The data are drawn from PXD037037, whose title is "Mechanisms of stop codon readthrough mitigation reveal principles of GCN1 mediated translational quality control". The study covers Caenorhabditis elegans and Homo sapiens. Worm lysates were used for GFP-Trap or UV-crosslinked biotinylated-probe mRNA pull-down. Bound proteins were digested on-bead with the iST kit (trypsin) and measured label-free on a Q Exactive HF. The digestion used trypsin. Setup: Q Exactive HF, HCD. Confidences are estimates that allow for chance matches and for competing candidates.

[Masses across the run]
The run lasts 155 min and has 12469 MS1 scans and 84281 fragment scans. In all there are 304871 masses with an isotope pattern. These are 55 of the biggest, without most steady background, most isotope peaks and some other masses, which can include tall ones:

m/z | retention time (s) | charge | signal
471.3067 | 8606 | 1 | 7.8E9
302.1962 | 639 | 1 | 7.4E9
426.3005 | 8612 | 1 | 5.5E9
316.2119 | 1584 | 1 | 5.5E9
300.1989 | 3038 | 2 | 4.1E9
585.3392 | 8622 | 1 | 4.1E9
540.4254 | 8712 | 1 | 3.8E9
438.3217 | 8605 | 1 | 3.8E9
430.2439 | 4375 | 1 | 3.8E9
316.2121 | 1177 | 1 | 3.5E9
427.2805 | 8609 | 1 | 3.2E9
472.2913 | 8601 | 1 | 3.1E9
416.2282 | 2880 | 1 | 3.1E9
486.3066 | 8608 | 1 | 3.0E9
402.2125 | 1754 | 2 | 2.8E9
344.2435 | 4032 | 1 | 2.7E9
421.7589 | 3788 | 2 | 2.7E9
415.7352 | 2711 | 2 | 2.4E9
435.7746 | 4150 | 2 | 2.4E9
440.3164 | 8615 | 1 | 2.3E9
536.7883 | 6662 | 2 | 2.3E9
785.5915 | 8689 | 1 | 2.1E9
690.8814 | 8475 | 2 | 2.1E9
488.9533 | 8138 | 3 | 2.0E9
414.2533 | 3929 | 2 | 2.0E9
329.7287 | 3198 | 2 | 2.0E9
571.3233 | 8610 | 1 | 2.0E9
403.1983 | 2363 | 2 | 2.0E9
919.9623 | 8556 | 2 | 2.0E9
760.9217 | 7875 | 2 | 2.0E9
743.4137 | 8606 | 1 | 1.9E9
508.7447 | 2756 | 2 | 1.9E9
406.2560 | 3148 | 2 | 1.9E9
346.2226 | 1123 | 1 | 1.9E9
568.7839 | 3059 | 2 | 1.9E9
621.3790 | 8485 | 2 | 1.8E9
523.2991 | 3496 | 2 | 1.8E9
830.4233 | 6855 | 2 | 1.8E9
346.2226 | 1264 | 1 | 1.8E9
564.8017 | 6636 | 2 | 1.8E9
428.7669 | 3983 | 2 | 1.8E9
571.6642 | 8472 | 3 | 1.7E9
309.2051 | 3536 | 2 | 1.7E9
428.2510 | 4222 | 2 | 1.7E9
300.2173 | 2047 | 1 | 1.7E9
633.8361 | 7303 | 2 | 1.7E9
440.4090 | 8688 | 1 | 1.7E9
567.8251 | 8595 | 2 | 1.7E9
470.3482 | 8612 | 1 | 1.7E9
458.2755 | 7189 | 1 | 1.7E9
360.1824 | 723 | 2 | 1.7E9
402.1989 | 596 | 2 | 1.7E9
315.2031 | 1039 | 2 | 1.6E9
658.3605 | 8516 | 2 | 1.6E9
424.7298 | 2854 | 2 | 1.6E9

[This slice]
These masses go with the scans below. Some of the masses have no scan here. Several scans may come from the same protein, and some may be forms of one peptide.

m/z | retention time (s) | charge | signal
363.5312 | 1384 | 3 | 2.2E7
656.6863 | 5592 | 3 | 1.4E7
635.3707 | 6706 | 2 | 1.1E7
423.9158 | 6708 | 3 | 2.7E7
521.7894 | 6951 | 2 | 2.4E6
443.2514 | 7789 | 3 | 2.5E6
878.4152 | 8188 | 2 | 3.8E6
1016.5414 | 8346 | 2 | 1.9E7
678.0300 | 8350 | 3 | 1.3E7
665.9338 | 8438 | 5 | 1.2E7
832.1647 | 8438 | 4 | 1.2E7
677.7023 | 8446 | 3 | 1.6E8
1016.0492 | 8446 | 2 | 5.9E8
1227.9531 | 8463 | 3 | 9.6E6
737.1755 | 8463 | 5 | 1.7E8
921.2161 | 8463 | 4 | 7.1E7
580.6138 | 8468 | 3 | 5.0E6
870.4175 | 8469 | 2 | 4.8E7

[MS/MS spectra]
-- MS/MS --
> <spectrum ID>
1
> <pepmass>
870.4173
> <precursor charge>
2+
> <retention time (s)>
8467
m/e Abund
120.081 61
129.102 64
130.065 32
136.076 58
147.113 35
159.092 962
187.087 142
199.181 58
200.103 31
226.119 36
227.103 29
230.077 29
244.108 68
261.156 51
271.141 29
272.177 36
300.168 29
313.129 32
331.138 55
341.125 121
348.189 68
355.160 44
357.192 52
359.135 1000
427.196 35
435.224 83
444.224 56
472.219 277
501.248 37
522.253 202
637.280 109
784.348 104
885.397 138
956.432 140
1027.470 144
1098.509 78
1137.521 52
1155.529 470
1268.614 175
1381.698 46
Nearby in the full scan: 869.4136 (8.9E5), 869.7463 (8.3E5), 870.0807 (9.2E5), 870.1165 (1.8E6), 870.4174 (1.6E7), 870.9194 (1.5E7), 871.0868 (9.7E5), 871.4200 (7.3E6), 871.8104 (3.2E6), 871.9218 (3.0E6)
Matched peaks:
147.113,y1 +K
261.156,y2 +N
348.189,y3 +S
435.224,y4 +S
522.253,y5 +S
637.280,y6 +D
784.348,y7 +F
885.397,y8 +T
956.432,y9 +A
1027.470,y10 +A
1098.509,y11 +A
1155.529,y12 +G
1268.614,y13 +I
1381.698,y14 +L
359.135,b3 +DGW
472.219,b4 +L
129.102,y1-H2O
1137.521,y12-H2O
341.125,b3-H2O
331.138,a3
444.224,a4
200.103,internal GAA
244.108,internal GW
271.141,internal GAAA
357.192,internal GWL
120.081,imm. F
159.092,imm. W
Suggested sequence: DGWLIGAAATFDSSSNK
Reliability: 99%
Alternatives: none
Source protein: Probable voltage-dependent anion-selective channel (vdac-1, Q21752)

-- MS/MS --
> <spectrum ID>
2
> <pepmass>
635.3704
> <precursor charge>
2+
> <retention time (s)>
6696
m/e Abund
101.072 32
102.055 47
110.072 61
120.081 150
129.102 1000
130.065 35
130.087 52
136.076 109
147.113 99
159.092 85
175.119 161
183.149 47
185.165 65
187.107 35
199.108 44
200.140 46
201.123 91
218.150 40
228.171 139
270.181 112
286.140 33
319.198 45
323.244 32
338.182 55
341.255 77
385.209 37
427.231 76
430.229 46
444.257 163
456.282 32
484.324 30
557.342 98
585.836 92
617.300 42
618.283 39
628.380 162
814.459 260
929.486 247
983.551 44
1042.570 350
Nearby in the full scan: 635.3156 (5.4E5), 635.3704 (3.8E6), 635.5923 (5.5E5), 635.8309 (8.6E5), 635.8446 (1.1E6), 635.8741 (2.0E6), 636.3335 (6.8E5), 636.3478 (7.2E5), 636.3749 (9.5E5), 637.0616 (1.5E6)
Matched peaks:
175.119,y1 +R
444.257,y4 +PTA
557.342,y5 +L
628.380,y6 +A
814.459,y7 +W
929.486,y8 +D
1042.570,y9 +L
585.836,y10++ +K
228.171,b2 +VK
341.255,b3 +L
456.282,b4 +D
427.231,y4-NH3
323.244,b3-H2O
199.108,internal PT
159.092,imm. W
Suggested sequence: VKLDWALPTAR
Reliability: 99%
Alternatives: none
Source protein: Probable voltage-dependent anion-selective channel (vdac-1, Q21752)

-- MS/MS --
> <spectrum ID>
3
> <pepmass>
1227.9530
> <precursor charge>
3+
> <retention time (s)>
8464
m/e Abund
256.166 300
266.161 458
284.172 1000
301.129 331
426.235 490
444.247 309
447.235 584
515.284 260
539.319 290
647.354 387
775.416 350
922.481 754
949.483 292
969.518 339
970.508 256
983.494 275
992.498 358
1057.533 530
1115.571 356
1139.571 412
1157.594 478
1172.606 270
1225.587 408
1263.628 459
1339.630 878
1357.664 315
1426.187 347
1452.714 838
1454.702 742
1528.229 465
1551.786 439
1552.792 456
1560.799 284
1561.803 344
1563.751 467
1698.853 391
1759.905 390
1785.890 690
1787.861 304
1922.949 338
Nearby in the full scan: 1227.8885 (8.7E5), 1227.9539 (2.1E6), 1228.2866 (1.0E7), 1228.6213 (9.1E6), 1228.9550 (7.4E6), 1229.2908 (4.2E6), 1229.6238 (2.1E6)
Matched peaks:
284.172,y2 +HK
447.235,y3 +Y
647.354,y5 +SL
775.416,y7 +GA
922.481,y8 +F
1225.587,y11 +STD
1339.630,y12 +N
1452.714,y13 +I
1551.786,y14 +V
1698.853,y15 +F
1785.890,y16 +S
1922.949,y17 +H
256.166,b3 +LAA
444.247,b5 +TS
969.518,b10
1157.594,b12 +ST
1759.905,b17
992.498,b19++ +HS
1115.571,b21++ +FV
266.161,y2-H2O
426.235,b5-H2O
539.319,b6-H2O
983.494,b19-H2O++
1057.533,b20-NH3++
301.129,internal YH
1552.792,y14 isotope
Suggested sequence: LAATSLAFGHSTPQYTLHSFVINSTDFGASLYHK
Reliability: 90%
Alternatives: none
Source protein: Probable voltage-dependent anion-selective channel (vdac-1, Q21752)

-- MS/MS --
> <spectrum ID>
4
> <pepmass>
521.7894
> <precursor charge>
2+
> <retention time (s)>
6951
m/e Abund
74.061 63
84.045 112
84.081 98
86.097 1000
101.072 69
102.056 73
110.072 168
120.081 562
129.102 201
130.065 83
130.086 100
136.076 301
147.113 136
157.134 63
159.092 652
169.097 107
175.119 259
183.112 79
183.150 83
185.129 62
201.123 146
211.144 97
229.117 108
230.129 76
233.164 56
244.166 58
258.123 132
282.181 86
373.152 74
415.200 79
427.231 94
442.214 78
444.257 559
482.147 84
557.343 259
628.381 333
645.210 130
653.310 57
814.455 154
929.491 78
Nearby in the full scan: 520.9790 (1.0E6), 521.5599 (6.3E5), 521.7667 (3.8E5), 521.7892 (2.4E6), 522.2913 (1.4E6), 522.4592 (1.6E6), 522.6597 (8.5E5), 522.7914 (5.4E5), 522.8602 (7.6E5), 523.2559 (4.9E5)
Compared with scan 2, the neutral mass is about 227.16 Da lighter. Shared peaks include scan 2's y1, y4, y5, y6, y7 and y8. Shifted by that mass: that scan's b4 to 229.117 (b2 here).
Matched peaks:
175.119,y1 +R
444.257,y4 +PTA
557.343,y5 +L
628.381,y6 +A
814.455,y7 +W
929.491,y8 +D
229.117,b2 +LD
415.200,b3 +W
427.231,y4-NH3
201.123,a2
157.134,internal AL-CO
183.150,internal LP-CO
185.129,internal AL
211.144,internal LP
230.129,internal WA-CO
258.123,internal WA
282.181,internal ALP
373.152,internal DWA
74.061,imm. T
86.097,imm. L/I
159.092,imm. W
Suggested sequence: LDWALPTAR
Reliability: 99%
Alternatives: none
Source protein: Probable voltage-dependent anion-selective channel (vdac-1, Q21752)

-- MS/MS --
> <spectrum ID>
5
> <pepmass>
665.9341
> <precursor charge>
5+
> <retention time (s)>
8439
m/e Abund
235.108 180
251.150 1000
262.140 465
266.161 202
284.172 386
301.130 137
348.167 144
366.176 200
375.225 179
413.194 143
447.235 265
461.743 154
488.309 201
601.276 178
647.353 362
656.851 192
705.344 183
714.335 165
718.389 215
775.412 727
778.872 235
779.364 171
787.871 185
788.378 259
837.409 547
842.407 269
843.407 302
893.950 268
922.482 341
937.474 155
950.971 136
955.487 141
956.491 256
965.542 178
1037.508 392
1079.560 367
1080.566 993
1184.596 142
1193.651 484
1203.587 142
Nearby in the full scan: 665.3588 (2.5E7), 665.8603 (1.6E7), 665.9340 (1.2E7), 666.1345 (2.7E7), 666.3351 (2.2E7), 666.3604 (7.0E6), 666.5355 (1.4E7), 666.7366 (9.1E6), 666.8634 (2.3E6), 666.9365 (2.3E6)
Against scan 3, this peptide measures about 356.20 Da lighter. Shared peaks include scan 3's y2, y3, y5, y7 and y8. Shifted by that mass, divided by the ion's charge: that scan's b21++ to 937.474 (b17++ here).
Matched peaks:
284.172,y2 +HK
447.235,y3 +Y
647.353,y5 +SL
718.389,y6 +A
775.412,y7 +G
922.482,y8 +F
461.743,y8++
1037.508,y9 +D
937.474,b17++
266.161,y2-H2O
413.194,internal AFGH
Suggested sequence: SLAFGHSTPQYTLHSFVINSTDFGASLYHK
Reliability: 90%
Alternatives: none
Source protein: Probable voltage-dependent anion-selective channel (vdac-1, Q21752)

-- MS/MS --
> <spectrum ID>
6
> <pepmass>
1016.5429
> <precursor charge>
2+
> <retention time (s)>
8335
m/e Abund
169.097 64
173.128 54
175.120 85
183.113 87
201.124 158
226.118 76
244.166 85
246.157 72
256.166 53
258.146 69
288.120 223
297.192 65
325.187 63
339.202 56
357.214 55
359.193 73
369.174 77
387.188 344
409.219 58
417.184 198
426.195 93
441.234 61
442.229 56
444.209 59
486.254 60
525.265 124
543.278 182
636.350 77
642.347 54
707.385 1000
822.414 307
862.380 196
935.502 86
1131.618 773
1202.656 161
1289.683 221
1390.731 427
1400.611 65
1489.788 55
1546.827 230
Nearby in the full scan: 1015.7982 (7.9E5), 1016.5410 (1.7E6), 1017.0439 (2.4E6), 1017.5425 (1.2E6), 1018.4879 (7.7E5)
Matched peaks:
175.120,y1 +R
409.219,y3 +FS
636.350,y6 +AGV
707.385,y7 +A
822.414,y8 +N(+0.98)
935.502,y9 +I
1131.618,y11 +PV
1202.656,y12 +A
1289.683,y13 +S
1390.731,y14 +T
1546.827,y16 +GV
201.124,b2 +VT
387.188,b4 +AD
486.254,b5 +V
543.278,b6 +G
642.347,b7 +V
183.113,b2-H2O
369.174,b4-H2O
525.265,b6-H2O
173.128,a2
244.166,a3
359.193,a4
169.097,internal AP
256.166,internal VGV
258.146,internal GVT
288.120,internal TAD
357.214,internal VGVT
Suggested sequence: VTADVGVTSAPVIN(+0.98)AAGVFSR
Reliability: 99%
Alternatives: none
Source protein: Probable voltage-dependent anion-selective channel (vdac-1, Q21752)

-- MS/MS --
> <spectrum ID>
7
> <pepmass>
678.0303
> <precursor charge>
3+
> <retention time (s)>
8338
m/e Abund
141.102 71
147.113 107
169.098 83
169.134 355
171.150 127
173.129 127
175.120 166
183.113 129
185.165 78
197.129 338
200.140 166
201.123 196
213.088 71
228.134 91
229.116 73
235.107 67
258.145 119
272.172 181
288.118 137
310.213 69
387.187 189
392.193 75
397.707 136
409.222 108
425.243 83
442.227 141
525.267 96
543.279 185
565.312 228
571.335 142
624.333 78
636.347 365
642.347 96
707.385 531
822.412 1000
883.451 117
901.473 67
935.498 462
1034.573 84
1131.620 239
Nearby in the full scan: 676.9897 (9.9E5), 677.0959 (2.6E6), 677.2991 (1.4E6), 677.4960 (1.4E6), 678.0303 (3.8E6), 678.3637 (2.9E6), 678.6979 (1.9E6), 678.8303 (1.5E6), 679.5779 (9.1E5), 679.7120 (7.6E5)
Same neutral mass as scan 6, at another charge and at about the same time. Recurring here: scan 6's b7, y1, y3, y6, y7, y8, y9 and y11.
Matched peaks:
175.120,y1 +R
409.222,y3 +FS
565.312,y5 +GV
636.347,y6 +A
707.385,y7 +A
822.412,y8 +N(+0.98)
935.498,y9 +I
1034.573,y10 +V
1131.620,y11 +P
201.123,b2 +VT
387.187,b4 +AD
543.279,b6 +VG
642.347,b7 +V
901.473,b10 +TSA
392.193,y3-NH3
183.113,b2-H2O
525.267,b6-H2O
624.333,b7-H2O
883.451,b10-H2O
173.129,a2
141.102,internal AP-CO
169.098,internal AP
169.134,internal PV-CO
197.129,internal PV
228.134,internal AGV
235.107,internal FS
258.145,internal GVT
288.118,internal TAD
310.213,internal PVI
425.243,internal PVIN(+0.98)
Suggested sequence: VTADVGVTSAPVIN(+0.98)AAGVFSR
Reliability: 99%
Alternatives: none
Source protein: Probable voltage-dependent anion-selective channel (vdac-1, Q21752)

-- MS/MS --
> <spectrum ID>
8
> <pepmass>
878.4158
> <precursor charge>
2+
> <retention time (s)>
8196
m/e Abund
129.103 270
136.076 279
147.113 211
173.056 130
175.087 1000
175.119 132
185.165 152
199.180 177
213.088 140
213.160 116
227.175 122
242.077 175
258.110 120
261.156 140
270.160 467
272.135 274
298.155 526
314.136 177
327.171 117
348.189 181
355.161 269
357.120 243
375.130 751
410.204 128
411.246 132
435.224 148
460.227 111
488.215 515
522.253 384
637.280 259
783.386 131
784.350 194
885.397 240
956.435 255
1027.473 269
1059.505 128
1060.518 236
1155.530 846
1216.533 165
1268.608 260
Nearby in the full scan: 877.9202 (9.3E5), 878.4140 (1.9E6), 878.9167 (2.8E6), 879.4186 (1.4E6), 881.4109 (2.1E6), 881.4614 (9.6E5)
Relative to scan 1, this peptide measures about 16.00 Da heavier. Recurring here: that scan's y5, y6, y7, y8, y9, y10, y12 and y13. Shifted by that mass: that scan's b3 to 375.130, b4 to 488.215.
Matched peaks:
147.113,y1 +K
261.156,y2 +N
348.189,y3 +S
435.224,y4 +S
522.253,y5 +S
637.280,y6 +D
784.350,y7 +F
885.397,y8 +T
956.435,y9 +A
1027.473,y10 +A
1155.530,y12 +GA
1268.608,y13 +I
173.056,b2 +DG
375.130,b3 +W(+15.99)
488.215,b4 +L
129.103,y1-H2O
783.386,y15-H2O++
357.120,b3-H2O
199.180,internal LI-CO
227.175,internal LI
Suggested sequence: DGW(+15.99)LIGAAATFDSSSNK
Reliability: 90%
Alternatives: none
Source protein: Probable voltage-dependent anion-selective channel (vdac-1, Q21752)

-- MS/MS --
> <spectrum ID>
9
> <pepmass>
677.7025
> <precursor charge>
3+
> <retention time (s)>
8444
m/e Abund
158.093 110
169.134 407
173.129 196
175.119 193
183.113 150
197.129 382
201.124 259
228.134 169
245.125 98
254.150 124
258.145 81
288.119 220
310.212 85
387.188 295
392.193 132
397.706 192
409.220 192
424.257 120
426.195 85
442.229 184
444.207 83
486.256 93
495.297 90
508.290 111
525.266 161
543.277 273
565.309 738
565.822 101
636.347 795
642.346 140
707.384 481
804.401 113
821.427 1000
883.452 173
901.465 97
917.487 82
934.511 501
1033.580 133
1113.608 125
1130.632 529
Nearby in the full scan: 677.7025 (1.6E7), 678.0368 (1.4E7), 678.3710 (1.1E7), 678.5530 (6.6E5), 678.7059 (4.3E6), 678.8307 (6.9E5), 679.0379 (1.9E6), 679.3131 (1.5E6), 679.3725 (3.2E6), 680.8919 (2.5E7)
Relative to scan 7, this peptide measures about 0.98 Da lighter. Recurring here: scan 7's b6, b7, b10, y1, y3, y5, y6 and y7. Moved by the same mass: that scan's y8 to 821.427, y9 to 934.511, y10 to 1033.580, y11 to 1130.632.
Matched peaks:
175.119,y1 +R
409.220,y3 +FS
508.290,y4 +V
565.309,y5 +G
636.347,y6 +A
707.384,y7 +A
821.427,y8 +N
934.511,y9 +I
1033.580,y10 +V
1130.632,y11 +P
565.822,y11++
201.124,b2 +VT
387.188,b4 +AD
486.256,b5 +V
543.277,b6 +G
642.346,b7 +V
901.465,b10 +TSA
158.093,y1-NH3
245.125,y2-NH3
392.193,y3-NH3
804.401,y8-NH3
917.487,y9-NH3
1113.608,y11-NH3
183.113,b2-H2O
254.150,b3-H2O
525.266,b6-H2O
883.452,b10-H2O
173.129,a2
169.134,internal PV-CO
197.129,internal PV
228.134,internal IN
258.145,internal GVT
288.119,internal TAD
310.212,internal PVI
424.257,internal PVIN
495.297,internal PVINA
Suggested sequence: VTADVGVTSAPVINAAGVFSR
Reliability: 99%
Alternatives: none
Source protein: Probable voltage-dependent anion-selective channel (vdac-1, Q21752)

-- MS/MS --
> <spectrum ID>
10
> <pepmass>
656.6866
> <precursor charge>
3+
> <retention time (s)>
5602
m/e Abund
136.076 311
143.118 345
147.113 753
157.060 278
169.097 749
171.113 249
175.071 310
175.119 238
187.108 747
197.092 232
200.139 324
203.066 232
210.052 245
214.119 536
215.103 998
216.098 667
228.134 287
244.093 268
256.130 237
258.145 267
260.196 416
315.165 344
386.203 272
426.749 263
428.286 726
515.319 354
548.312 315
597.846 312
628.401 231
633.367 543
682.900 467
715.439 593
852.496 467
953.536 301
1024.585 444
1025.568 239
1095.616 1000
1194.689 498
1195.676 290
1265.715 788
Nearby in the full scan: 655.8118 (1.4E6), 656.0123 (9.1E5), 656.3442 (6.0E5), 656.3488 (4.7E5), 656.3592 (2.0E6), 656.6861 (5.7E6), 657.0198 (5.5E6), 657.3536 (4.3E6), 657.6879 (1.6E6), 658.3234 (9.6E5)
Matched peaks:
147.113,y1 +K
260.196,y2 +L
428.286,y4 +PA
515.319,y5 +S
628.401,y6 +L
715.439,y7 +S
852.496,y8 +H
426.749,y8++
953.536,y9 +T
1024.585,y10 +A
1095.616,y11 +A
548.312,y11++
1194.689,y12 +V
597.846,y12++
1265.715,y13 +A
633.367,y13++
682.900,y14++ +V
214.119,b2 +VN
197.092,b2-NH3
143.118,internal VA-CO
157.060,internal SS-H2O
169.097,internal PA
171.113,internal VA
175.071,internal SS
256.130,internal SPA
Suggested sequence: VNSSSQ(+0.98)VAVAATHSLSPALK
Reliability: 50%
Alternatives: VN(+0.98)SSSQVAVAATHSLSPALK - 45%
Source protein: Probable voltage-dependent anion-selective channel (vdac-1, Q21752)

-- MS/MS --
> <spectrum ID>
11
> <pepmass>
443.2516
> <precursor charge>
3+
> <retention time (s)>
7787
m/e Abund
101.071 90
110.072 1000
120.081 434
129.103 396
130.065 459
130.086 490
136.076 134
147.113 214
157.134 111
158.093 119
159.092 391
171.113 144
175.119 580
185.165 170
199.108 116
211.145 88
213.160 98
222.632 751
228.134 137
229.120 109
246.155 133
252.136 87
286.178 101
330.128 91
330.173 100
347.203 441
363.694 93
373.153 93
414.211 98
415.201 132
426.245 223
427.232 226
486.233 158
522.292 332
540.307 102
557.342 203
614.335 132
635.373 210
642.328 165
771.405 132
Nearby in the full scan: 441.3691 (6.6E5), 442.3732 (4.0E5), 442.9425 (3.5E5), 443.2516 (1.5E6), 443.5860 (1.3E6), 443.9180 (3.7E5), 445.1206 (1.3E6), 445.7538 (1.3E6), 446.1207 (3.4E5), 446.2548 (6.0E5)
Relative to scan 2, the neutral mass is about 58.01 Da heavier. The peaks in common include that scan's y1 and y5. Moved by the same mass: that scan's b2 to 286.178.
Matched peaks:
175.119,y1 +R
246.155,y2 +A
347.203,y3 +T
222.632,y4++ +P
557.342,y5 +L
286.178,b2 +VK(+58.01)
771.405,b6
158.093,y1-NH3
426.245,y4-H2O
427.232,y4-NH3
373.153,internal DWA
415.201,internal LDW
486.233,internal LDWA
159.092,imm. W
Suggested sequence: VK(+58.01)LDWALPTAR
Reliability: 70%
Alternatives: none
Source protein: Probable voltage-dependent anion-selective channel (vdac-1, Q21752), if the peptide is right

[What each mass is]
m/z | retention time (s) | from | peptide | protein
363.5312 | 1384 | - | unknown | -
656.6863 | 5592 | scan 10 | VNSSSQ(+0.98)VAVAATHSLSPALK (site uncertain) | vdac-1
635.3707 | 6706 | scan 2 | VKLDWALPTAR | vdac-1
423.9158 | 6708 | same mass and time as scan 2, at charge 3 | VKLDWALPTAR | vdac-1
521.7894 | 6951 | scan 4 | LDWALPTAR | vdac-1
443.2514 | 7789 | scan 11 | VK(+58.01)LDWALPTAR (uncertain) | vdac-1, if the peptide is right
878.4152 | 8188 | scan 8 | DGW(+15.99)LIGAAATFDSSSNK | vdac-1
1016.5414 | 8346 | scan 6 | VTADVGVTSAPVIN(+0.98)AAGVFSR | vdac-1
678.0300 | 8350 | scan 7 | VTADVGVTSAPVIN(+0.98)AAGVFSR | vdac-1
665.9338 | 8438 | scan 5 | SLAFGHSTPQYTLHSFVINSTDFGASLYHK | vdac-1
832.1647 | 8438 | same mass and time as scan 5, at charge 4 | SLAFGHSTPQYTLHSFVINSTDFGASLYHK | vdac-1
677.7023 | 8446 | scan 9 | VTADVGVTSAPVINAAGVFSR | vdac-1
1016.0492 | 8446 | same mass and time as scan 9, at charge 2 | VTADVGVTSAPVINAAGVFSR | vdac-1
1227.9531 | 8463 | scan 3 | LAATSLAFGHSTPQYTLHSFVINSTDFGASLYHK | vdac-1
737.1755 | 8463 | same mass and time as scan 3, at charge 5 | LAATSLAFGHSTPQYTLHSFVINSTDFGASLYHK | vdac-1
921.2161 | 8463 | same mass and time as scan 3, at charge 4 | LAATSLAFGHSTPQYTLHSFVINSTDFGASLYHK | vdac-1
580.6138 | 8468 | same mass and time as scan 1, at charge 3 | DGWLIGAAATFDSSSNK | vdac-1
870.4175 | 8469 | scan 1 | DGWLIGAAATFDSSSNK | vdac-1

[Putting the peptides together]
- Scans 1, 2, 3, 4, 5, 6, 7, 8, 9 and 10: 7 peptides of Probable voltage-dependent anion-selective channel (vdac-1, Q21752). These scans cover residues 115-197 and 237-256 of its 283 residues. Scan 11 may belong here too.